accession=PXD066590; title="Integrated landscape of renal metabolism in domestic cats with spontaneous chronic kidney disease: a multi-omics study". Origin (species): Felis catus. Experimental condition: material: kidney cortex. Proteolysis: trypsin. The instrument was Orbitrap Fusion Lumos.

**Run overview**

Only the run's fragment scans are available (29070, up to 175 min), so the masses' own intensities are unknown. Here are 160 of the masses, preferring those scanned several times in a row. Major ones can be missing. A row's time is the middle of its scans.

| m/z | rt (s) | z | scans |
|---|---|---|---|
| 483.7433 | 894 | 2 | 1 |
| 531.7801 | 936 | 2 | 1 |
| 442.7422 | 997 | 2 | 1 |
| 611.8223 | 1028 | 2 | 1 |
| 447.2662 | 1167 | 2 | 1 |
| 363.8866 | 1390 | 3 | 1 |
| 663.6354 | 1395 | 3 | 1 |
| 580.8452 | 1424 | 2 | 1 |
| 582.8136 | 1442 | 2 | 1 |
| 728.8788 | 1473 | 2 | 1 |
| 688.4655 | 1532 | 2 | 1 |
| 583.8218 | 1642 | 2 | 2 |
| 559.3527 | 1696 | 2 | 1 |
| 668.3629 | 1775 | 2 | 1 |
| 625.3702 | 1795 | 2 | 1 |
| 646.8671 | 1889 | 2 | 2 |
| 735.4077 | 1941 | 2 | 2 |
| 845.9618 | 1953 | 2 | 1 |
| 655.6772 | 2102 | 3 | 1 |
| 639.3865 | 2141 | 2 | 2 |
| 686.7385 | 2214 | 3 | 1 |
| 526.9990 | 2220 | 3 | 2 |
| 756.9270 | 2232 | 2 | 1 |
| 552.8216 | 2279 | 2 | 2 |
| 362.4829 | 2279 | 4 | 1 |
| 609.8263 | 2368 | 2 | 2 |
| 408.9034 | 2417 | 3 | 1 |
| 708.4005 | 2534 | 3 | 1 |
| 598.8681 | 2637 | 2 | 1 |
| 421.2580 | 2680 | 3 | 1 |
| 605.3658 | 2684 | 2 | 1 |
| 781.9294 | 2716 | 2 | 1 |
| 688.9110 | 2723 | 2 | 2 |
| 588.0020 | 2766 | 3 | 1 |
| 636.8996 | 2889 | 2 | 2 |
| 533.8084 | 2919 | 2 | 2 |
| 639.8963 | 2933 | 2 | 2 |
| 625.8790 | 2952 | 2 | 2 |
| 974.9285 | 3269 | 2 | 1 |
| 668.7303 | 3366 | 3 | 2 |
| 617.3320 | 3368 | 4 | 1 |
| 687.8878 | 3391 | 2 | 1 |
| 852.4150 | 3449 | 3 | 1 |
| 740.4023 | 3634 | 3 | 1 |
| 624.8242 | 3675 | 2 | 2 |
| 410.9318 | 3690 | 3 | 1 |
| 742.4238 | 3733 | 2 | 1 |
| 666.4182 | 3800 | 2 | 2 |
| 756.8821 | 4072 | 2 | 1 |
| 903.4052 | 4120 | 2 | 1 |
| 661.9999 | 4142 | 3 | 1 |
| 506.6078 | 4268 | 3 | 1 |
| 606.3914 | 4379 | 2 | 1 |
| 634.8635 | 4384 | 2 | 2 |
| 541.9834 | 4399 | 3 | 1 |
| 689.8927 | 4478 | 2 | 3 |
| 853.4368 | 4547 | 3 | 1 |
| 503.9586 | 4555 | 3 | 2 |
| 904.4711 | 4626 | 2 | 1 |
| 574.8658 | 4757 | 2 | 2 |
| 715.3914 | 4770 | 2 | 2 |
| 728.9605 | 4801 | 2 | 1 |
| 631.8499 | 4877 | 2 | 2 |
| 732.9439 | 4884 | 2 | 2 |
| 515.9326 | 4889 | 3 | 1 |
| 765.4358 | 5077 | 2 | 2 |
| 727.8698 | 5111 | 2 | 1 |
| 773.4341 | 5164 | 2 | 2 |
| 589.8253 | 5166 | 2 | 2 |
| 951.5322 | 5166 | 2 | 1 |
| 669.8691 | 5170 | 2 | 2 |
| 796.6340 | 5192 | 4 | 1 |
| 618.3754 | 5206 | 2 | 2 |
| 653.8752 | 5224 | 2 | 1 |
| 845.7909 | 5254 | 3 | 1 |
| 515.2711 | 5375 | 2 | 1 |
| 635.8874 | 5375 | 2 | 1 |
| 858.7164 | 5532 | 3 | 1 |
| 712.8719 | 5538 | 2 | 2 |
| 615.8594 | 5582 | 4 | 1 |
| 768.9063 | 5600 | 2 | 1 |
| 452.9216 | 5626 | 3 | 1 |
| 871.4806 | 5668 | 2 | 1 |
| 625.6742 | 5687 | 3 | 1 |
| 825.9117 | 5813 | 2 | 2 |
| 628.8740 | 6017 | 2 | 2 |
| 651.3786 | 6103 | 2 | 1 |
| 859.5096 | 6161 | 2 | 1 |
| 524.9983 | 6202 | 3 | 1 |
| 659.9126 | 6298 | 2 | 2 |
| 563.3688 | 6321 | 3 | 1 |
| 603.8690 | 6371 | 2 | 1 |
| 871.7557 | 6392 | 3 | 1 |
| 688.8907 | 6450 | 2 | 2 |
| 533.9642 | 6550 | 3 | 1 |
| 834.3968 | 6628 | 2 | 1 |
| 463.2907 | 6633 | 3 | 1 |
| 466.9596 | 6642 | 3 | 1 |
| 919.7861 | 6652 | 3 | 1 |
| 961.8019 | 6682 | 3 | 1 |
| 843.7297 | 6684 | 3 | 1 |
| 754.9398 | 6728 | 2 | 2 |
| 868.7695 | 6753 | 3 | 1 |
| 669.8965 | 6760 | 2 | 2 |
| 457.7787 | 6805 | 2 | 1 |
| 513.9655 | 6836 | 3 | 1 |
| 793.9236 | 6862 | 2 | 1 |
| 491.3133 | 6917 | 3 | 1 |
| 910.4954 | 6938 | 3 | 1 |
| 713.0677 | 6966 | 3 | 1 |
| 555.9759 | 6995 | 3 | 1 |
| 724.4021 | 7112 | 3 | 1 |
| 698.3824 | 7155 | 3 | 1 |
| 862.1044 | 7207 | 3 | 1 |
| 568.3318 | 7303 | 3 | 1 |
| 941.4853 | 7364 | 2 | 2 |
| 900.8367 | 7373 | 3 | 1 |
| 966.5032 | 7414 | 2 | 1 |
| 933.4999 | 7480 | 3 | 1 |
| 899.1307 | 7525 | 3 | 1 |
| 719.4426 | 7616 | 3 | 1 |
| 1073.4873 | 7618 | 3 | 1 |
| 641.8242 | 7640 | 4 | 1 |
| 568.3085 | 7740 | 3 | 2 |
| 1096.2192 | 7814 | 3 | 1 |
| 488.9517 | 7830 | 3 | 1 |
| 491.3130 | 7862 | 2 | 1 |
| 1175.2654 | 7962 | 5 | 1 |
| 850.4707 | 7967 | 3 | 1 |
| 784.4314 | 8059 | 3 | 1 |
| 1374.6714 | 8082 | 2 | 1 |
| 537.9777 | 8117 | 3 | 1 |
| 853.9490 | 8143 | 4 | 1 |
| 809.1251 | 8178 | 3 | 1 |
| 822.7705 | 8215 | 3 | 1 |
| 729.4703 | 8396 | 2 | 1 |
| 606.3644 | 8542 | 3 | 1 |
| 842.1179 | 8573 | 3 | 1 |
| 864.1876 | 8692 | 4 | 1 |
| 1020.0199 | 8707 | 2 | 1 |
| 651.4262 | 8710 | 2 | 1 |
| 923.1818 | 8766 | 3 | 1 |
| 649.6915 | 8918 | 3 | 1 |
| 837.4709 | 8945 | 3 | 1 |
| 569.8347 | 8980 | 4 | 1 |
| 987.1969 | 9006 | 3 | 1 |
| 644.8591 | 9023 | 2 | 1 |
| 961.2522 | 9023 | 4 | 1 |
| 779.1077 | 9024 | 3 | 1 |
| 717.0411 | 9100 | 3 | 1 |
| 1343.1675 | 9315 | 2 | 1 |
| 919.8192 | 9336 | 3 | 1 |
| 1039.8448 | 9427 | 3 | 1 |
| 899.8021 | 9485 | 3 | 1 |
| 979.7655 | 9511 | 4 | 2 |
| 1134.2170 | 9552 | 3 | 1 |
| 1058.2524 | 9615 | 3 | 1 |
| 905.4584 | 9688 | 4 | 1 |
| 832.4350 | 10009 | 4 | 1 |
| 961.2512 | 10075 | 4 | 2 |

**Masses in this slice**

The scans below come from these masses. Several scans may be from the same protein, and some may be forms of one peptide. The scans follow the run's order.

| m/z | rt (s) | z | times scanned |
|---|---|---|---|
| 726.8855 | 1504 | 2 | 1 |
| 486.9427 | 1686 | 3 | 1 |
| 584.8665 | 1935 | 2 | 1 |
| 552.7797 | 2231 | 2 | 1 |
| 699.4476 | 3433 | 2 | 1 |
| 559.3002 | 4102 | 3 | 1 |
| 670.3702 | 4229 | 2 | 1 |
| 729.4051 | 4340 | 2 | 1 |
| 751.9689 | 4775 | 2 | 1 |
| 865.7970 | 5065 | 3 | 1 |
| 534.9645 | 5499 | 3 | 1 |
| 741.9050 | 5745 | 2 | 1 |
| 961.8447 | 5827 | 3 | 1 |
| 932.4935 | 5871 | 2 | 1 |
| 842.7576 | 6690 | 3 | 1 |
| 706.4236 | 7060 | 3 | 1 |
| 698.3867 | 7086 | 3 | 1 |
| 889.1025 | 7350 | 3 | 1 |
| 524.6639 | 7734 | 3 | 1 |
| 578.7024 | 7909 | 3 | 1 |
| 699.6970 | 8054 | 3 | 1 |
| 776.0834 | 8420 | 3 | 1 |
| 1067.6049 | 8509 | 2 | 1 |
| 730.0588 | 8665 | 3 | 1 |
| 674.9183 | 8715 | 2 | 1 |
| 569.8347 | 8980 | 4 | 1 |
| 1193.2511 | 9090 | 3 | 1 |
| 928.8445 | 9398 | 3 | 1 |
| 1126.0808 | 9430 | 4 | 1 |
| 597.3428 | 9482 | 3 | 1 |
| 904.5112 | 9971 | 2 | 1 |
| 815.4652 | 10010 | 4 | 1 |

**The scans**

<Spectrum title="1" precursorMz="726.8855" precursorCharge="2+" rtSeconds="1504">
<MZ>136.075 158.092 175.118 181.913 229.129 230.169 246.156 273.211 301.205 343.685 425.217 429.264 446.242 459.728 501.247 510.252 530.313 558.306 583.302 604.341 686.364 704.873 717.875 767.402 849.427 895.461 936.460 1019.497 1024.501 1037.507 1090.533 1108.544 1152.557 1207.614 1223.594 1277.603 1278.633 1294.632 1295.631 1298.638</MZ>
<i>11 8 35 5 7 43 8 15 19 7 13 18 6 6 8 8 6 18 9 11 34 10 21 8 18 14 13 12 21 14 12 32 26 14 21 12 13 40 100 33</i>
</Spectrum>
Shortlist: unknown

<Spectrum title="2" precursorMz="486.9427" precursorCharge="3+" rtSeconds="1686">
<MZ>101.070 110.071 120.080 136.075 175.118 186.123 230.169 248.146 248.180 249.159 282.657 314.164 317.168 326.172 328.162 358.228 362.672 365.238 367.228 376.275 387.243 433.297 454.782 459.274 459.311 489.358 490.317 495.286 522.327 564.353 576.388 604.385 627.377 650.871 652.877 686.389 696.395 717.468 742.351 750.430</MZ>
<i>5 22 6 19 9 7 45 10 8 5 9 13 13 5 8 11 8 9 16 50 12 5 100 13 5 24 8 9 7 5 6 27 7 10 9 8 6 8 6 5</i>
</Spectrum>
Shortlist: {"(tmt)-HQC(cam)SIDLK(tmt)": "high, 99%"}
Ions assigned: 101.070: Q immonium | 110.071: H immonium | 230.169: whole tag | 248.146: b2^2 | 328.162: b3^2 | 362.672: b4-H2O^2 | 367.228: b1 | 376.275: y1 | 489.358: y2 | 495.286: b2 | 604.385: y3 | 717.468: y4 | 742.351: b4

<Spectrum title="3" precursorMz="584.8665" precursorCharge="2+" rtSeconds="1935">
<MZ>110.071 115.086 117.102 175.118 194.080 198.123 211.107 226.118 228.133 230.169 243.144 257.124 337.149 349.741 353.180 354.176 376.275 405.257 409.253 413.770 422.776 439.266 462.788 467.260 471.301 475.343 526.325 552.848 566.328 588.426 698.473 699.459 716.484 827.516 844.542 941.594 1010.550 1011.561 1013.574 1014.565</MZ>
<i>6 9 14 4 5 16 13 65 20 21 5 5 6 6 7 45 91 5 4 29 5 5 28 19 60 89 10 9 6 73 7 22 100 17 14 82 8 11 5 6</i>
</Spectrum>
Shortlist: {"VQPQQLVK(tmt)": "high, 99%"}
Ions assigned: 198.123: int QP-CO | 211.107: b2-NH3 | 226.118: int QP | 228.133: b2 | 230.169: whole tag | 257.124: int QQ | 354.176: int QPQ | 376.275: y1 | 422.776: y5^2 | 462.788: y6-NH3^2 | 467.260: int PQQL | 471.301: y6^2 | 475.343: y2 | 566.328: int PQQLV | 588.426: y3 | 698.473: y4-H2O | 699.459: y4-NH3 | 716.484: y4 | 827.516: y5-NH3 | 844.542: y5 | 941.594: y6

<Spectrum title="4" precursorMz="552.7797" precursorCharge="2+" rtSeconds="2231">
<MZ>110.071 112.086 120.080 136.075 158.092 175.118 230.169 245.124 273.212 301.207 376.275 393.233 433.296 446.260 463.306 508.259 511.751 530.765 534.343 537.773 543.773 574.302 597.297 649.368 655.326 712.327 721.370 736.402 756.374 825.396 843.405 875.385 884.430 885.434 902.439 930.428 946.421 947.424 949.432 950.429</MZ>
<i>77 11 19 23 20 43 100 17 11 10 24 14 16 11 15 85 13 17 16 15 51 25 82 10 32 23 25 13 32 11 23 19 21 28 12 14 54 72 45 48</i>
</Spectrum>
Shortlist: {"(tmt)-YDFTSSR": "high, 99%"}
Ions assigned: 112.086: R-NH3 immonium | 120.080: F immonium | 136.075: Y immonium | 158.092: y1-NH3 | 175.118: y1 | 230.169: whole tag | 245.124: y2-NH3 | 393.233: b1 | 508.259: b2 | 543.773: prec-H2O^2 | 597.297: y5 | 655.326: b3 | 712.327: y6 | 756.374: b4 | 825.396: b5-H2O | 843.405: b5

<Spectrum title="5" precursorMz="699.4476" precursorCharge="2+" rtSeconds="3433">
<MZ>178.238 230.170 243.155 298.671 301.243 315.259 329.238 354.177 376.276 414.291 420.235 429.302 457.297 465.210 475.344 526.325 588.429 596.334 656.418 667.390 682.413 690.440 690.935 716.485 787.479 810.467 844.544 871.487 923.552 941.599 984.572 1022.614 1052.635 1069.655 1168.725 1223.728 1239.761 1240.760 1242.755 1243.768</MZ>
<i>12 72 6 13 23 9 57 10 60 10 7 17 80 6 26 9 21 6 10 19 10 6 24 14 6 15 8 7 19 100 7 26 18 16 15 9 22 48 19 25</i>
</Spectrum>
Relative to scan 3, the neutral mass is about 229.16 Da heavier. The peaks in common include scan 3's y1, y2, y3, y4, y5 and y6. Shifted by that mass: that scan's b2 to 457.297.
Shortlist: {"(tmt)-VQPQQLVK(tmt)": "high, 99%"}
Ions assigned: 230.170: whole tag | 301.243: a1 | 329.238: b1 | 354.177: int QPQ | 376.276: y1 | 429.302: a2 | 457.297: b2 | 475.344: y2 | 588.429: y3 | 682.413: b4 | 690.440: prec-H2O^2 | 690.935: prec-NH3^2 | 716.485: y4 | 810.467: b5 | 844.544: y5 | 923.552: b6 | 941.599: y6 | 1022.614: b7 | 1052.635: y7-NH3 | 1069.655: y7

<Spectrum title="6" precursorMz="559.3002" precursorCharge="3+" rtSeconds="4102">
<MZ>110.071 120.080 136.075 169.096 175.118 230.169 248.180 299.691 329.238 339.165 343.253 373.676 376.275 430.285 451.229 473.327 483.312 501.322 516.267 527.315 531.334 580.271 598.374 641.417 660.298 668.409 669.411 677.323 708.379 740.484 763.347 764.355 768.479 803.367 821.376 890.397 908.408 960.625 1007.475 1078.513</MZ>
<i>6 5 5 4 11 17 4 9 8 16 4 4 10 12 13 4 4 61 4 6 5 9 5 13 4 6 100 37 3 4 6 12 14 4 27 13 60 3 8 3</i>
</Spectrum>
Shortlist: {"(tmt)-VTAPAVSGSPEFER": "high, 99%"}
Ions assigned: 120.080: F immonium | 169.096: int AP | 175.118: y1 | 230.169: whole tag | 329.238: b1 | 339.165: y5^2 | 373.676: y6-H2O^2 | 430.285: b2 | 451.229: y3 | 473.327: a3 | 483.312: b3-H2O | 501.322: b3 | 580.271: y4 | 598.374: b4 | 641.417: a5 | 660.298: y5-NH3 | 669.411: b5 | 677.323: y5 | 740.484: a6 | 764.355: y6 | 768.479: b6 | 803.367: y7-H2O | 821.376: y7 | 890.397: y8-H2O | 908.408: y8 | 1007.475: y9 | 1078.513: y10

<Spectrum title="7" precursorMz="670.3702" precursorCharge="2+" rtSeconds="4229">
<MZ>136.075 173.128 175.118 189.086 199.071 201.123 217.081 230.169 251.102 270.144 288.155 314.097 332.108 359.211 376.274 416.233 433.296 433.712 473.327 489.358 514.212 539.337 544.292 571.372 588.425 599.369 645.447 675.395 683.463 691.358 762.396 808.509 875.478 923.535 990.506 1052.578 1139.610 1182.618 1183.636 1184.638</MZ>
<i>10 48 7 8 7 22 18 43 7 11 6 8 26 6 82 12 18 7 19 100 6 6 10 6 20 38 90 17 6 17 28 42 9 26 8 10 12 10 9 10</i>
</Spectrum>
Shortlist: {"SLSEDYGVLK(tmt)": "high, 99%"}
Ions assigned: 136.075: Y immonium | 173.128: a2 | 189.086: int SE-CO | 199.071: int SE-H2O | 201.123: b2 | 217.081: int SE | 230.169: whole tag | 270.144: b3-H2O | 288.155: b3 | 314.097: int SED-H2O | 332.108: int SED | 376.274: y1 | 489.358: y2 | 514.212: b5-H2O | 588.425: y3 | 645.447: y4 | 808.509: y5 | 923.535: y6 | 1052.578: y7 | 1139.610: y8

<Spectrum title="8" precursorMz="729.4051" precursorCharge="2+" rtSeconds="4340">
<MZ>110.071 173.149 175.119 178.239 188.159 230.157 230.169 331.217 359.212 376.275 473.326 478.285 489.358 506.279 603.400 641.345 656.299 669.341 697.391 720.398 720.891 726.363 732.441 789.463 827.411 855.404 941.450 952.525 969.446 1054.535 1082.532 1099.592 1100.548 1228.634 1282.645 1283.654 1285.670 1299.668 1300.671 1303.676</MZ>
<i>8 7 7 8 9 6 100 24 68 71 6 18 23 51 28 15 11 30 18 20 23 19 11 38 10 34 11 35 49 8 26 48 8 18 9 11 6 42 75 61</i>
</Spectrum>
Shortlist: {"(tmt)-EFYGENIK(tmt)": "high, 99%"}
Ions assigned: 230.169: whole tag | 331.217: a1 | 359.212: b1 | 376.275: y1 | 478.285: a2 | 489.358: y2 | 506.279: b2 | 603.400: y3 | 641.345: a3 | 669.341: b3 | 720.398: prec-H2O^2 | 720.891: prec-NH3^2 | 726.363: b4 | 732.441: y4 | 789.463: y5 | 827.411: a5 | 855.404: b5 | 941.450: a6 | 952.525: y6 | 969.446: b6 | 1054.535: a7 | 1082.532: b7 | 1099.592: y7

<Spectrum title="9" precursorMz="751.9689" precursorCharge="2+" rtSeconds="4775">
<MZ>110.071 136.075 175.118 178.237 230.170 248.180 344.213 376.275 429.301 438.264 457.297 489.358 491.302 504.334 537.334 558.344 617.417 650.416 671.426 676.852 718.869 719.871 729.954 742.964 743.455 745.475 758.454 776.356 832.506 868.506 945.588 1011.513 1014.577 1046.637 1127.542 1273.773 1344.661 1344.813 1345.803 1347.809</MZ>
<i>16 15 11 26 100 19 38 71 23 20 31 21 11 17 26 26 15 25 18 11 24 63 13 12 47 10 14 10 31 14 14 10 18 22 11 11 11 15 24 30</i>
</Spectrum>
Shortlist: {"(tmt)-NLTLSQQLK(tmt)": "high, 99%"}
Ions assigned: 230.170: whole tag | 344.213: b1 | 376.275: y1 | 429.301: a2 | 457.297: b2 | 489.358: y2 | 558.344: b3 | 617.417: y3 | 671.426: b4 | 742.964: prec-H2O^2 | 743.455: prec-NH3^2 | 745.475: y4 | 758.454: b5 | 832.506: y5 | 868.506: b6-H2O | 945.588: y6 | 1014.577: b7 | 1046.637: y7

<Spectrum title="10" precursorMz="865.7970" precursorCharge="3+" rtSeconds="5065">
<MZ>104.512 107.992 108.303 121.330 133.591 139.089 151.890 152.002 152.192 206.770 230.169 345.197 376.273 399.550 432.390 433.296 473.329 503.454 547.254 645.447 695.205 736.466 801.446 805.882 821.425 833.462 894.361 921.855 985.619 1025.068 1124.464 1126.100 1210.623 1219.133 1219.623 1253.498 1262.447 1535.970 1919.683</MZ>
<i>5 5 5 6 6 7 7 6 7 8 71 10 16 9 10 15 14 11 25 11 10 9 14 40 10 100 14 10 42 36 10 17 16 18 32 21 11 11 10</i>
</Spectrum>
Shortlist: {"(tmt)-DSDSMETEEK(tmt)PGSVLVGK(tmt)": "high, 99%"}
Ions assigned: 230.169: whole tag | 345.197: b1 | 376.273: y1 | 433.296: y2 | 547.254: b3 | 645.447: y4 | 736.466: y10^2 | 805.882: b10^2 | 894.361: b6 | 985.619: y8 | 1025.068: y15^2 | 1124.464: b8 | 1126.100: y17^2 | 1253.498: b9

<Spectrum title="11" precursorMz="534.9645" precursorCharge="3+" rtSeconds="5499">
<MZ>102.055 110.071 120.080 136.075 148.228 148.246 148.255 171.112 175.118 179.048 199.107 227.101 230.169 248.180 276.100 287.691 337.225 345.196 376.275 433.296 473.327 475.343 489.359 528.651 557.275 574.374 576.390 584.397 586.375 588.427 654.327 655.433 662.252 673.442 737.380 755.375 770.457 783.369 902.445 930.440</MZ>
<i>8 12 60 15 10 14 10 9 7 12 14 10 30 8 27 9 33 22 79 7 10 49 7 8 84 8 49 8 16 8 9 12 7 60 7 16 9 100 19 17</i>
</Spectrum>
Shortlist: {"(tmt)-DPDPEFPTVK(tmt)": "high, 99%"}
Ions assigned: 102.055: E immonium | 120.080: F immonium | 171.112: int PT-CO | 199.107: int PT | 227.101: int PE | 230.169: whole tag | 337.225: y4^2 | 345.196: b1 | 376.275: y1 | 475.343: y2 | 557.275: b3 | 576.390: y3 | 654.327: b4 | 655.433: y4-H2O | 673.442: y4 | 755.375: a5 | 783.369: b5 | 902.445: a6 | 930.440: b6

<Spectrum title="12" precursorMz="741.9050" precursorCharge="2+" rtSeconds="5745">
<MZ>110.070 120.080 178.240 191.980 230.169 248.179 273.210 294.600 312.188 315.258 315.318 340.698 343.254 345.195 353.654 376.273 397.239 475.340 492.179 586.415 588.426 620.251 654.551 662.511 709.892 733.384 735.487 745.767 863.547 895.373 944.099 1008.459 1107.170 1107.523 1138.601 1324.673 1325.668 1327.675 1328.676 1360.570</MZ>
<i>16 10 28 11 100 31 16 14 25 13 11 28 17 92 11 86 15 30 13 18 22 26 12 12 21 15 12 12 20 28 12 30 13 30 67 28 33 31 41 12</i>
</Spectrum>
Shortlist: {"(tmt)-N(deam)C(cam)DQFLVK(tmt)": "high, 99%"}
Ions assigned: 120.080: F immonium | 230.169: whole tag | 345.195: b1 | 376.273: y1 | 475.340: y2 | 588.426: y3 | 620.251: b3 | 733.384: prec-NH3^2 | 735.487: y4 | 863.547: y5 | 895.373: b5 | 1008.459: b6 | 1107.523: b7 | 1138.601: y7

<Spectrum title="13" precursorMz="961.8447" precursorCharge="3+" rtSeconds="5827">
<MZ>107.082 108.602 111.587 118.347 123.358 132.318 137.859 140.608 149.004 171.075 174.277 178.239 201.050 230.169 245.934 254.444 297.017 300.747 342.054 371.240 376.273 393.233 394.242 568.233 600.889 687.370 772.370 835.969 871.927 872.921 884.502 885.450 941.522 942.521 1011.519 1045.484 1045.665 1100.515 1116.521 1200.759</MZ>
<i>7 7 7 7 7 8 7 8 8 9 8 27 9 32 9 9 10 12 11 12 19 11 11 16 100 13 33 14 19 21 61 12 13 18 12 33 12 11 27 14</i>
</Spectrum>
Shortlist: {"(tmt)-YYSELC(cam)APPGNSDPEQLK(tmt)K(tmt)": "fairly high, 90%"}
Ions assigned: 230.169: whole tag | 376.273: y1 | 393.233: b1 | 568.233: int PPGNSD | 600.889: y6^2 | 772.370: b4 | 835.969: y11^2 | 884.502: y12^2 | 885.450: b5 | 1045.484: b6 | 1116.521: b7 | 1200.759: y6

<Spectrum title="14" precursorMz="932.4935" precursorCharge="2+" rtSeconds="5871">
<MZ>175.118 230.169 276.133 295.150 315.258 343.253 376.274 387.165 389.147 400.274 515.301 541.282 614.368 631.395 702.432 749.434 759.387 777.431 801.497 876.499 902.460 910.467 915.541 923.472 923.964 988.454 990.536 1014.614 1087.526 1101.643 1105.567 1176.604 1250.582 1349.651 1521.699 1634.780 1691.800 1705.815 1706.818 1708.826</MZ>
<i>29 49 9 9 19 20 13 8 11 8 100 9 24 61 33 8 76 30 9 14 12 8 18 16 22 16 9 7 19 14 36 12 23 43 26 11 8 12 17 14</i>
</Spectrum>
Shortlist: {"MEQFQVSVNVAPSAK(tmt)": "high, 99%"}
Ions assigned: 230.169: whole tag | 376.274: y1 | 389.147: b3 | 614.368: y4-NH3 | 631.395: y4 | 702.432: y5 | 801.497: y6 | 915.541: y7 | 1014.614: y8 | 1101.643: y9

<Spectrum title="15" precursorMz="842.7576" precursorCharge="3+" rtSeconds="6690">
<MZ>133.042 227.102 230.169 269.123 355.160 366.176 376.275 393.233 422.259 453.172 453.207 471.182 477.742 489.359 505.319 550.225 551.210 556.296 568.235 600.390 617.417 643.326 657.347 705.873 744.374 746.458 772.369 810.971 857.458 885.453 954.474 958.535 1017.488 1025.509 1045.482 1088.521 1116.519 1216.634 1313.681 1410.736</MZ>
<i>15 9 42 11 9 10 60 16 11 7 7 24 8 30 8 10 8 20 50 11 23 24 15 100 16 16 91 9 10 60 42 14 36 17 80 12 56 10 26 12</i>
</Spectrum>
Relative to scan 13, this peptide measures about 357.26 Da lighter. Recurring here: scan 13's b1, b4, b5, b6, b7 and y1. Moved by the same mass, divided by the ion's charge: that scan's y6^2 to 422.259 (y5^2 here), y11^2 to 657.347 (y10^2 here), y12^2 to 705.873 (y11^2 here).
Shortlist: {"(tmt)-YYSELC(cam)APPGNSDPEQLK(tmt)": "high, 99%"}
Ions assigned: 133.042: C(cam) immonium | 227.102: int PE | 230.169: whole tag | 269.123: int PGN | 355.160: int PEQ | 366.176: int PPGN | 376.275: y1 | 393.233: b1 | 422.259: y5^2 | 453.207: int PPGNS | 471.182: int PGNSD | 489.359: y2 | 556.296: b2 | 568.235: int PPGNSD | 600.390: y3-NH3 | 617.417: y3 | 643.326: b3 | 657.347: y10^2 | 705.873: y11^2 | 744.374: a4 | 746.458: y4 | 772.369: b4 | 857.458: a5 | 885.453: b5 | 958.535: y6 | 1017.488: a6 | 1045.482: b6 | 1088.521: a7 | 1116.519: b7 | 1216.634: y9 | 1313.681: y10 | 1410.736: y11

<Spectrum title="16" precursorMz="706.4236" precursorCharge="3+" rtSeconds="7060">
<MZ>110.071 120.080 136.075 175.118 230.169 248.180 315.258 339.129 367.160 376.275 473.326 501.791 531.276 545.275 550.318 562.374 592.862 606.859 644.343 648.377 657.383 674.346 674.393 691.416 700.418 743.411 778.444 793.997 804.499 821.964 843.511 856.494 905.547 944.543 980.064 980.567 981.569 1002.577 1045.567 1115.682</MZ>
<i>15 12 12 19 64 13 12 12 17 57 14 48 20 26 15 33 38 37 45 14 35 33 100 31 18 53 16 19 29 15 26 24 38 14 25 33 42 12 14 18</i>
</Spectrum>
Shortlist: {"(tmt)-WDK(tmt)NPLTLESVK(tmt)": "high, 99%"}
Ions assigned: 230.169: whole tag | 376.275: y1 | 501.791: b4^2 | 531.276: b2 | 550.318: b5^2 | 562.374: y3 | 606.859: b6^2 | 648.377: b7-H2O^2 | 657.383: b7^2 | 674.393: y4-NH3 | 691.416: y4 | 700.418: prec-H2O^3 | 778.444: b9^2 | 793.997: y10^2 | 804.499: y5 | 821.964: b10^2 | 905.547: y6 | 1002.577: b4 | 1115.682: y8

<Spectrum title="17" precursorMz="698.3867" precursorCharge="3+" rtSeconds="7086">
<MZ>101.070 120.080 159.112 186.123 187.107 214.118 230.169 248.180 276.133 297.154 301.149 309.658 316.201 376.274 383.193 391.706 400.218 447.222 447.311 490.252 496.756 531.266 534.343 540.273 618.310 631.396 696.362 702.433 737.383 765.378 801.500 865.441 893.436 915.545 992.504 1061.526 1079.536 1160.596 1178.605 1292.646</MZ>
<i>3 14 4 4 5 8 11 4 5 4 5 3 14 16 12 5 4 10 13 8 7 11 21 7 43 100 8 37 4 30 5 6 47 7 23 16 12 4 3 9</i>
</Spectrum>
Relative to scan 14, this peptide measures about 229.17 Da heavier. Recurring here: scan 14's y1, y4, y5, y6 and y7. Shifted by that mass: that scan's b3 to 618.310.
Shortlist: {"(tmt)-MEQFQVSVNVAPSAK(tmt)": "high, 99%"}
Ions assigned: 101.070: Q immonium | 120.080: F immonium | 159.112: int VS-CO | 186.123: int VN-CO | 187.107: int VS | 214.118: int VN | 230.169: whole tag | 276.133: int QF | 301.149: int SVN | 316.201: y4^2 | 376.274: y1 | 400.218: int VSVN | 447.311: y2 | 490.252: b2 | 534.343: y3 | 618.310: b3 | 631.396: y4 | 702.433: y5 | 737.383: a4 | 765.378: b4 | 801.500: y6 | 865.441: a5 | 893.436: b5 | 915.545: y7 | 992.504: b6 | 1061.526: b7-H2O | 1079.536: b7 | 1160.596: b8-H2O | 1178.605: b8 | 1292.646: b9

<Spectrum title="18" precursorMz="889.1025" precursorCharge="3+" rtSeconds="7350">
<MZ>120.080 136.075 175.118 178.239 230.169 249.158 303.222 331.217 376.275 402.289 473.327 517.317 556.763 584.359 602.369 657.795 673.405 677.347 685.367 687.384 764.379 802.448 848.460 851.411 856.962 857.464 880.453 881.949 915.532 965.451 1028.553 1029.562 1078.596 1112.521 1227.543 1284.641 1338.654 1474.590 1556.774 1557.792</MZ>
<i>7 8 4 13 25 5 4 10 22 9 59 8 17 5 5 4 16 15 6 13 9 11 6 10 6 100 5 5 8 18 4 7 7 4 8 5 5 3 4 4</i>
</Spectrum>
Shortlist: {"(tmt)-TSVC(cam)SSNFDSC(cam)LYIEAEPK(tmt)": "high, 99%"}
Ions assigned: 120.080: F immonium | 136.075: Y immonium | 230.169: whole tag | 303.222: a1 | 331.217: b1 | 376.275: y1 | 473.327: y2 | 517.317: b3 | 584.359: y3-H2O | 602.369: y3 | 673.405: y4 | 677.347: b4 | 764.379: b5 | 802.448: y5 | 851.411: b6 | 915.532: y6 | 965.451: b7 | 1078.596: y7 | 1112.521: b8 | 1227.543: b9

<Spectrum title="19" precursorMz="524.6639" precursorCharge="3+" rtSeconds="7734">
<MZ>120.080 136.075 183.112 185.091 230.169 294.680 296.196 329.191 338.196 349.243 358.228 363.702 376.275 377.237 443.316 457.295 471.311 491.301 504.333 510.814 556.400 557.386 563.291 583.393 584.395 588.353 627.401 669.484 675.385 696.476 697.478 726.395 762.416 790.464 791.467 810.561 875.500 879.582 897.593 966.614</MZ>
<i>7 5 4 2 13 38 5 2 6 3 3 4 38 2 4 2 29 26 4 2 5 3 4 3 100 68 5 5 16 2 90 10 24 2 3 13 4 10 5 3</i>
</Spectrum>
Shortlist: {"(tmt)-AGLLLLSSPDK(tmt)": "high, 99%"}
Ions assigned: 185.091: int SP | 230.169: whole tag | 294.680: y3^2 | 329.191: y4-H2O^2 | 338.196: y4^2 | 358.228: b2 | 376.275: y1 | 443.316: a3 | 471.311: b3 | 491.301: y2 | 556.400: a4 | 584.395: b4 | 588.353: y3 | 669.484: a5 | 675.385: y4 | 697.478: b5 | 762.416: y5 | 810.561: b6 | 875.500: y6 | 879.582: b7-H2O | 897.593: b7 | 966.614: b8-H2O

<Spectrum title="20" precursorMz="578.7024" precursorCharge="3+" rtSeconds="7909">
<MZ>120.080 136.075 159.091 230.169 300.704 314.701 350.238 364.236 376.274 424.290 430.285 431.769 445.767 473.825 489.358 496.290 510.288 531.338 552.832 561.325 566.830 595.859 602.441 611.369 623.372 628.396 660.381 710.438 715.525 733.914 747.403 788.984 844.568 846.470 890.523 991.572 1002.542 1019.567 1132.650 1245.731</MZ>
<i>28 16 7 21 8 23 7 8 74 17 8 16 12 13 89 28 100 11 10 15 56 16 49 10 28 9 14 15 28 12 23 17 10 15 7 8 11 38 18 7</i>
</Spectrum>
Shortlist: {"(tmt)-RLEVYELLLK(tmt)": "high, 99%"}
Ions assigned: 136.075: Y immonium | 230.169: whole tag | 314.701: b3^2 | 364.236: b4^2 | 376.274: y1 | 445.767: b5^2 | 489.358: y2 | 510.288: b6^2 | 566.830: b7^2 | 602.441: y3 | 611.369: b3-NH3 | 623.372: b8^2 | 628.396: b3 | 710.438: b4-NH3 | 715.525: y4 | 844.568: y5 | 890.523: b5 | 991.572: a6 | 1002.542: b6-NH3 | 1019.567: b6 | 1132.650: b7 | 1245.731: b8

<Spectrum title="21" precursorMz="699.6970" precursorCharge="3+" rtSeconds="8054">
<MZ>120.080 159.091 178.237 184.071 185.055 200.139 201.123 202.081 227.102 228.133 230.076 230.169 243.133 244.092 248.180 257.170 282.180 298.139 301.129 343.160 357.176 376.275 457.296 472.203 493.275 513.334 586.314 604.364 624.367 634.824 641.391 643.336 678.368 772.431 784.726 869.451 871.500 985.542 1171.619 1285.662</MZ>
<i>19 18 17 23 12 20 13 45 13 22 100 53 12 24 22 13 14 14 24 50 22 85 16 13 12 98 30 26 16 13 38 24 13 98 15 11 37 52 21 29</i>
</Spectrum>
Shortlist: {"NDIENILNWNVMQHK(tmt)": "high, 99%"}
Ions assigned: 159.091: W immonium | 200.139: int NI-CO | 202.081: a2 | 228.133: int NI | 230.076: b2 | 230.169: whole tag | 243.133: int IE | 244.092: int EN | 257.170: y2^2 | 301.129: int NW | 343.160: b3 | 357.176: int IEN | 376.275: y1 | 472.203: b4 | 493.275: y6^2 | 513.334: y2 | 586.314: y7^2 | 624.367: y3-NH3 | 634.824: y8-NH3^2 | 641.391: y3 | 643.336: y8^2 | 772.431: y4 | 869.451: y12-NH3^2 | 871.500: y5 | 985.542: y6 | 1171.619: y7 | 1285.662: y8

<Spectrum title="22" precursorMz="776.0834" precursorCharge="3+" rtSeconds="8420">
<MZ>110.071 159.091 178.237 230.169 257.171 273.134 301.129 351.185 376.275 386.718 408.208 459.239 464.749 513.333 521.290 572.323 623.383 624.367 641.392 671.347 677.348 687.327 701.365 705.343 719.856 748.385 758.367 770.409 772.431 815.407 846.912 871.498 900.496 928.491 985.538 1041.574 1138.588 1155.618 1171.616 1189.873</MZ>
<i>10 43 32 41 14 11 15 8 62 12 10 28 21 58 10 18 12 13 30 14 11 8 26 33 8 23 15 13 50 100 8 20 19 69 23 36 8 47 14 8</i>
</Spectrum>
Relative to scan 21, this peptide measures about 229.16 Da heavier. The peaks in common include scan 21's y1, y2, y2^2, y3, y4, y5, y6 and y7. Moved by the same mass: scan 21's b2 to 459.239, b3 to 572.323, b4 to 701.365.
Shortlist: {"(tmt)-NDIENILNWNVMQHK(tmt)": "high, 99%"}
Ions assigned: 110.071: H immonium | 159.091: W immonium | 230.169: whole tag | 257.171: y2^2 | 273.134: int NW-CO | 301.129: int NW | 376.275: y1 | 386.718: y4^2 | 459.239: b2 | 513.333: y2 | 572.323: b3 | 623.383: y3-H2O | 624.367: y3-NH3 | 641.392: y3 | 701.365: b4 | 770.409: prec-NH3^3 | 772.431: y4 | 815.407: b5 | 871.498: y5 | 900.496: a6 | 928.491: b6 | 985.538: y6 | 1041.574: b7 | 1138.588: b8-NH3 | 1155.618: b8 | 1171.616: y7

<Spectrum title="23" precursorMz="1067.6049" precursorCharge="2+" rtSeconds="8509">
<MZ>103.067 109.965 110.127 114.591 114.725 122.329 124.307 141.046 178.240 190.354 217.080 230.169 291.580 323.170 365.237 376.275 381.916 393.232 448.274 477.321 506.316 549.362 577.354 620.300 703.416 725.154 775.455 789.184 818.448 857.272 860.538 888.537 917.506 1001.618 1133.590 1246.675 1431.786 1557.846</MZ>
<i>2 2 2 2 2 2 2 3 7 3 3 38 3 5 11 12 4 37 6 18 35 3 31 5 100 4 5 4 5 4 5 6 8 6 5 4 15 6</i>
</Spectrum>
Shortlist: {"(tmt)-YIAPTILTDVDPETK(tmt)": "high, 99%"}
Ions assigned: 217.080: int TD | 230.169: whole tag | 365.237: a1 | 376.275: y1 | 393.232: b1 | 477.321: y2 | 506.316: b2 | 549.362: a3 | 577.354: b3 | 703.416: y4 | 775.455: b5 | 818.448: y5 | 860.538: a6 | 888.537: b6 | 917.506: y6 | 1001.618: b7 | 1133.590: y8 | 1246.675: y9 | 1431.786: b11 | 1557.846: y12

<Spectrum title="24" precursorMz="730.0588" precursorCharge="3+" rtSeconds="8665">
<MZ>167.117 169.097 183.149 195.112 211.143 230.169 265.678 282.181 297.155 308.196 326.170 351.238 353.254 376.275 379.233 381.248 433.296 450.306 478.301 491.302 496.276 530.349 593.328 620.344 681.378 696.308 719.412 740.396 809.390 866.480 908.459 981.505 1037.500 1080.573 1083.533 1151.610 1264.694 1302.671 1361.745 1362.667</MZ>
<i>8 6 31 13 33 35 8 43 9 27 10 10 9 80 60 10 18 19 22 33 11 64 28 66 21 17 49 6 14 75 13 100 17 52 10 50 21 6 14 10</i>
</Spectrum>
Shortlist: {"(ac)-SNPFAHLVEPLDPAQPGK(tmt)": "fairly high, 90%"}
Ions assigned: 230.169: whole tag | 265.678: y3^2 | 297.155: int PAQ | 326.170: int VEP | 376.275: y1 | 433.296: y2 | 530.349: y3 | 681.378: y11-H2O^2 | 696.308: b6 | 809.390: b7 | 908.459: b8 | 1037.500: b9 | 1362.667: b12

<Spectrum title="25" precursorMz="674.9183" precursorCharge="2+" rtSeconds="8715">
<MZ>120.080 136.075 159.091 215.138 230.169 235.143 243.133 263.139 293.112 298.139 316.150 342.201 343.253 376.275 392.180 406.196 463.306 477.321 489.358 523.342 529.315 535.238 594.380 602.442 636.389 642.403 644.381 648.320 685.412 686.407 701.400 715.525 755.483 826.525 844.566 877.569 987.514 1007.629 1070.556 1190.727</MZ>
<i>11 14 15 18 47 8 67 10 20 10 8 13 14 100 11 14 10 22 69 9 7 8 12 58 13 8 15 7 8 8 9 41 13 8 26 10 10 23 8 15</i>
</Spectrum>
Against scan 20, the neutral mass is about 385.26 Da lighter. Shared peaks include that scan's y1, y2, y3, y4 and y5. Shifted by that mass: that scan's b3 to 243.133 (b2 here).
Shortlist: {"LEVYELLLK(tmt)": "high, 99%"}
Ions assigned: 136.075: Y immonium | 215.138: a2 | 230.169: whole tag | 235.143: int VY-CO | 243.133: b2 | 263.139: int VY | 293.112: int YE | 342.201: b3 | 376.275: y1 | 392.180: int EVY | 406.196: int YEL | 489.358: y2 | 602.442: y3 | 715.525: y4 | 844.566: y5 | 1007.629: y6

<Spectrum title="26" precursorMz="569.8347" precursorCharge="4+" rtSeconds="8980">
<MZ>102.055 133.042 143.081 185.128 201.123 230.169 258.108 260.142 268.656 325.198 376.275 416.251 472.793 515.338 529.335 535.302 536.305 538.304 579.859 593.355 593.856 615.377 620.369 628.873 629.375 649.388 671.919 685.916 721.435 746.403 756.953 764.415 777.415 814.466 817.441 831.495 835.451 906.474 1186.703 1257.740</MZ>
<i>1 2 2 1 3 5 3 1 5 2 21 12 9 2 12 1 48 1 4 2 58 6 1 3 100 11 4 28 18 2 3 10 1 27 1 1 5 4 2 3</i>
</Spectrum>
Shortlist: {"(tmt)-EK(tmt)DILEAIAADLC(cam)K(tmt)": "high, 99%"}
Ions assigned: 102.055: E immonium | 133.042: C(cam) immonium | 143.081: int AA | 185.128: int AI | 230.169: whole tag | 258.108: int AAD | 260.142: y2-NH3^2 | 268.656: y2^2 | 325.198: y3^2 | 376.275: y1 | 416.251: b3^2 | 472.793: b4^2 | 529.335: b5^2 | 536.305: y2 | 593.856: b6^2 | 620.369: b7-H2O^2 | 629.375: b7^2 | 649.388: y3 | 685.916: b8^2 | 721.435: b9^2 | 746.403: y4-H2O | 756.953: b10^2 | 764.415: y4 | 814.466: b11^2 | 817.441: y5-H2O | 831.495: b3 | 835.451: y5 | 1186.703: b6 | 1257.740: b7

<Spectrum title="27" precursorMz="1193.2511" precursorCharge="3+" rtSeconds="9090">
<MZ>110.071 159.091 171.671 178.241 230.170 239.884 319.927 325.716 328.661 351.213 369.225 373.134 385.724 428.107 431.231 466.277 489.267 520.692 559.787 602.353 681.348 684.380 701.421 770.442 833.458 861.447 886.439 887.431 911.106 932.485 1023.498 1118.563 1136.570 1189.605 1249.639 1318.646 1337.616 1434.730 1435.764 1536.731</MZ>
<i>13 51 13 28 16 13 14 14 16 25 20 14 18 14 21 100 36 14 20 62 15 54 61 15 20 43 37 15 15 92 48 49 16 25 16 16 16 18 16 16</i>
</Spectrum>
Shortlist: {"(tmt)-GAMLVC(cam)AWAEEGADALGPDGQLLHSDAFPPPR": "fairly high, 90%"}
Ions assigned: 110.071: H immonium | 159.091: W immonium | 230.170: whole tag | 351.213: y3-H2O | 369.225: y3 | 373.134: int EGAD | 466.277: y4 | 489.267: b3 | 559.787: y10-H2O^2 | 602.353: b4 | 684.380: y6 | 701.421: b5 | 833.458: a6 | 861.447: b6 | 886.439: y8 | 932.485: b7 | 1023.498: y9 | 1118.563: b8 | 1136.570: y10 | 1189.605: b9 | 1318.646: b10 | 1434.730: y13 | 1536.731: y29-NH3^2

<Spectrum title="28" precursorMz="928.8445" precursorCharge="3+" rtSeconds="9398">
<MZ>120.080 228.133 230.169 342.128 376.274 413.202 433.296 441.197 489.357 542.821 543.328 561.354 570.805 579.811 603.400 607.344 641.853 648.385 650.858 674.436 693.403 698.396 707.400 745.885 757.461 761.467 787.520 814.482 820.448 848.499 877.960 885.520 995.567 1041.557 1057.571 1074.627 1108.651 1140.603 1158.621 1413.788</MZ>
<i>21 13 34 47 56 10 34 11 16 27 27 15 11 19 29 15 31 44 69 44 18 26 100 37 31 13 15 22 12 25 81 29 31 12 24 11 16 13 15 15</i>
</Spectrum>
Shortlist: {"(tmt)-VVDTLGAGDTFNASVIFSLSQGK(tmt)": "high, 99%"}
Ions assigned: 120.080: F immonium | 230.169: whole tag | 376.274: y1 | 433.296: y2 | 543.328: b3 | 561.354: y3 | 648.385: y4 | 757.461: b5 | 761.467: y5 | 814.482: b6 | 848.499: y6 | 885.520: b7 | 995.567: y7 | 1057.571: b9 | 1108.651: y8 | 1140.603: b10-H2O | 1158.621: b10

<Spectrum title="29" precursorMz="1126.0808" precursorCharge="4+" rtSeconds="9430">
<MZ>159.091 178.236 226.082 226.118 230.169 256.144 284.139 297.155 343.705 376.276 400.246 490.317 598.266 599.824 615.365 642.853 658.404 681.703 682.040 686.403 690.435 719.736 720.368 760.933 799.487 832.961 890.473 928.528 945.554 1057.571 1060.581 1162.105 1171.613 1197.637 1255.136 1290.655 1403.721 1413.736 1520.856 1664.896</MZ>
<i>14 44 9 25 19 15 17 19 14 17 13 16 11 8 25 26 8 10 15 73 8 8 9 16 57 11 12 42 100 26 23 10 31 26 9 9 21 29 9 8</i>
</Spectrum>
Shortlist: {"(tmt)-GISQAIEENLEPWPQAWDDSLLN(deam)GSPLLHDPSASINK(tmt)": "high, 98%"}
Ions assigned: 159.091: W immonium | 226.118: int PQ | 230.169: whole tag | 256.144: int PW-CO | 284.139: int PW | 297.155: int PQA | 376.276: y1 | 490.317: y2 | 615.365: b4 | 658.404: a5 | 686.403: b5 | 690.435: y4 | 760.933: y12^2 | 799.487: b6 | 832.961: y14^2 | 890.473: y15^2 | 928.528: b7 | 945.554: y7 | 1057.571: b8 | 1060.581: y8 | 1162.105: y20^2 | 1171.613: b9 | 1197.637: y9 | 1255.136: y21^2 | 1290.655: y22^2 | 1413.736: b11 | 1520.856: y12 | 1664.896: y14

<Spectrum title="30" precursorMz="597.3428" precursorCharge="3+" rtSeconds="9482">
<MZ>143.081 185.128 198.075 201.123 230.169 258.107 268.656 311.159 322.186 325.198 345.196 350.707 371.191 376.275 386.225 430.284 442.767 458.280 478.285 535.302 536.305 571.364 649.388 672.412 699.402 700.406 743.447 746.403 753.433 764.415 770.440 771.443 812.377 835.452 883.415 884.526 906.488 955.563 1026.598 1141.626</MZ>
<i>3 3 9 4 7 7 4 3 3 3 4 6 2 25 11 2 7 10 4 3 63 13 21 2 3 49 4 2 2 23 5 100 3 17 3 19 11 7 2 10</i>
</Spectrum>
Compared with scan 26, the neutral mass is about 486.30 Da lighter. Shared peaks include that scan's y1, y2, y2^2, y3, y3^2, y4 and y5. Moved by the same mass: scan 26's b3 to 345.196 (b1 here), b6 to 700.406 (b4 here), b7 to 771.443 (b5 here).
Shortlist: {"(tmt)-DILEAIAADLC(cam)K(tmt)": "high, 99%"}
Ions assigned: 143.081: int AA | 185.128: int AI | 230.169: whole tag | 258.107: int AAD | 268.656: y2^2 | 325.198: y3^2 | 345.196: b1 | 371.191: int IAAD | 376.275: y1 | 430.284: a2 | 458.280: b2 | 536.305: y2 | 571.364: b3 | 649.388: y3 | 672.412: a4 | 700.406: b4 | 743.447: a5 | 746.403: y4-H2O | 753.433: b5-H2O | 764.415: y4 | 771.443: b5 | 835.452: y5 | 884.526: b6 | 906.488: y6 | 955.563: b7 | 1026.598: b8 | 1141.626: b9

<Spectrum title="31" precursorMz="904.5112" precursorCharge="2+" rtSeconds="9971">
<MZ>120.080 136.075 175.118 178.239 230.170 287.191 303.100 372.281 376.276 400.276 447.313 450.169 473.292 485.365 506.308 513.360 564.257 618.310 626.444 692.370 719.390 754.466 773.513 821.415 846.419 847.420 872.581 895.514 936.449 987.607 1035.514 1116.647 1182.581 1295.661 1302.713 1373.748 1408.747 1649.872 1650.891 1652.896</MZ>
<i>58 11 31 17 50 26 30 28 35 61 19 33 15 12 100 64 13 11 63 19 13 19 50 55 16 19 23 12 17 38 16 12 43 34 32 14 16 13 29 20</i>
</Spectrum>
Shortlist: {"(tmt)-GLLLFVDEADAFLR": "high, 99%"}
Ions assigned: 120.080: F immonium | 175.118: y1 | 230.170: whole tag | 287.191: b1 | 372.281: a2 | 400.276: b2 | 485.365: a3 | 506.308: y4 | 513.360: b3 | 626.444: b4 | 692.370: y6 | 773.513: b5 | 821.415: y7 | 872.581: b6 | 895.514: prec-H2O^2 | 936.449: y8 | 987.607: b7 | 1035.514: y9 | 1116.647: b8 | 1182.581: y10 | 1295.661: y11 | 1302.713: b10 | 1373.748: b11 | 1408.747: y12

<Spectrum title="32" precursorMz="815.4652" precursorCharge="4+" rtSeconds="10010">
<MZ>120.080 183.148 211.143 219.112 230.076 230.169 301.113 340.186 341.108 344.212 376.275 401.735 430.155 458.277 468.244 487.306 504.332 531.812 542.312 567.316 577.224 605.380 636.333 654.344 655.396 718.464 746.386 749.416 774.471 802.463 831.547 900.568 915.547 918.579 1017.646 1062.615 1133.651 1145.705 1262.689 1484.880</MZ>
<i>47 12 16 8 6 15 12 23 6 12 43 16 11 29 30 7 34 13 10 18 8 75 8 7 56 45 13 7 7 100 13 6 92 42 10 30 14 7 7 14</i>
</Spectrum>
Shortlist: {"(tmt)-NPTLFIFAENDAVIPLEQVSLLTQK(tmt)": "high, 99%"}
Ions assigned: 120.080: F immonium | 183.148: int IP-CO | 211.143: int IP | 219.112: int FA | 230.076: int ND | 230.169: whole tag | 301.113: int NDA | 340.186: int PLE | 344.212: b1 | 376.275: y1 | 430.155: int AEND | 468.244: int PLEQ | 487.306: y2-NH3 | 504.332: y2 | 542.312: b3 | 605.380: y3 | 654.344: int PLEQVS | 655.396: b4 | 718.464: y4 | 774.471: a5 | 802.463: b5 | 831.547: y5 | 900.568: y6-H2O | 915.547: b6 | 918.579: y6 | 1017.646: y7 | 1062.615: b7 | 1133.651: b8 | 1145.705: y8 | 1262.689: b9 | 1484.880: y11

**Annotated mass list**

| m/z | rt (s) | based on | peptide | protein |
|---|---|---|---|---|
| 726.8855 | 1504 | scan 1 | unlabelled | - |
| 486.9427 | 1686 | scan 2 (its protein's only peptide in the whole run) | (tmt)-HQC(cam)SIDLK(tmt) | DDI1 (rests on one peptide) |
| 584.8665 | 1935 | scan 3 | VQPQQLVK(tmt) | ITIH4 |
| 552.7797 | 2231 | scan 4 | (tmt)-YDFTSSR | TECR |
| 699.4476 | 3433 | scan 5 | (tmt)-VQPQQLVK(tmt) | ITIH4 |
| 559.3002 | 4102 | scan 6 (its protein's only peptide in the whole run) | (tmt)-VTAPAVSGSPEFER | MGST2 (rests on one peptide) |
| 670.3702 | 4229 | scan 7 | SLSEDYGVLK(tmt) | PRDX2 |
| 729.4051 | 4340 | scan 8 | (tmt)-EFYGENIK(tmt) | ALDH3A2 |
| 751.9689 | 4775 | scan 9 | (tmt)-NLTLSQQLK(tmt) | PGM2 |
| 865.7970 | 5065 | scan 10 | (tmt)-DSDSMETEEK(tmt)PGSVLVGK(tmt) | PSMD1 |
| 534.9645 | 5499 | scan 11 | (tmt)-DPDPEFPTVK(tmt) | PGM2 |
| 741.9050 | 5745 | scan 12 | (tmt)-N(deam)C(cam)DQFLVK(tmt) | ACO1 |
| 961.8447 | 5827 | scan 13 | (tmt)-YYSELC(cam)APPGNSDPEQLK(tmt)K(tmt) | PGM2 |
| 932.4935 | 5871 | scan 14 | MEQFQVSVNVAPSAK(tmt) | ITIH4 |
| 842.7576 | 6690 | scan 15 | (tmt)-YYSELC(cam)APPGNSDPEQLK(tmt) | PGM2 |
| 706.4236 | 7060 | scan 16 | (tmt)-WDK(tmt)NPLTLESVK(tmt) | PGM2 |
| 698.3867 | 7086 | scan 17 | (tmt)-MEQFQVSVNVAPSAK(tmt) | ITIH4 |
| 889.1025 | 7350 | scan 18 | (tmt)-TSVC(cam)SSNFDSC(cam)LYIEAEPK(tmt) | MAC-inhibitory protein (A0ABI7Z4G5) |
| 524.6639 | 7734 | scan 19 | (tmt)-AGLLLLSSPDK(tmt) | ITIH4 |
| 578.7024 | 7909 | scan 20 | (tmt)-RLEVYELLLK(tmt) | ITIH4 |
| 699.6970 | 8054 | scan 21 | NDIENILNWNVMQHK(tmt) | ACO1 |
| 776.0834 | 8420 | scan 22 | (tmt)-NDIENILNWNVMQHK(tmt) | ACO1 |
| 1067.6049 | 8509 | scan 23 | (tmt)-YIAPTILTDVDPETK(tmt) | ALDH3A2 |
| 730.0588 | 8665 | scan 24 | (ac)-SNPFAHLVEPLDPAQPGK(tmt) | ACO1 |
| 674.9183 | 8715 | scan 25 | LEVYELLLK(tmt) | ITIH4 |
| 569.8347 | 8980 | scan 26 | (tmt)-EK(tmt)DILEAIAADLC(cam)K(tmt) | ALDH3A2 |
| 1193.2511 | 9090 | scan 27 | (tmt)-GAMLVC(cam)AWAEEGADALGPDGQLLHSDAFPPPR | KHK |
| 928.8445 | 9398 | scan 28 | (tmt)-VVDTLGAGDTFNASVIFSLSQGK(tmt) | KHK |
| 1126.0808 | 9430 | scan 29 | (tmt)-GISQAIEENLEPWPQAWDDSLLN(deam)GSPLLHDPSASINK(tmt) | PGM2 |
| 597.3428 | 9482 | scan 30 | (tmt)-DILEAIAADLC(cam)K(tmt) | ALDH3A2 |
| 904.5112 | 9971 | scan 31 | (tmt)-GLLLFVDEADAFLR | ATAD3A |
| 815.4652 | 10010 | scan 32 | (tmt)-NPTLFIFAENDAVIPLEQVSLLTQK(tmt) | CMBL |

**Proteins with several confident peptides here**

- Scans 3, 5, 14, 17, 19, 20 and 25: 5 peptides of Inter-alpha-trypsin inhibitor heavy chain 4 (ITIH4, A0ABI7XZM6). These scans cover residues 180-194, 208-225 and 890-900 of its 988 residues.
- Scans 8, 23, 26 and 30: 4 peptides of Aldehyde dehydrogenase (ALDH3A2, A0ABI7XY13). These scans cover residues 38-51, 267-274 and 312-326 of its 515 residues.
- Scans 9, 11, 13, 15, 16 and 29: 6 peptides of Phosphoglucomutase 2 (PGM2, A0ABI7YVM4). These scans cover residues 25-36, 191-227, 283-292, 458-466 and 568-586 of its 612 residues.
- Scans 12, 21, 22 and 24: 3 peptides of Iron-responsive element-binding protein 1 (ACO1, A0ABI7X6T6). These scans cover residues 2-19, 49-56 and 58-72 of its 922 residues.
- Scans 27 and 28: 2 peptides of Carbohydrate kinase PfkB domain-containing protein (KHK, A0ABI7XFM4). These scans cover residues 263-317 of its 343 residues.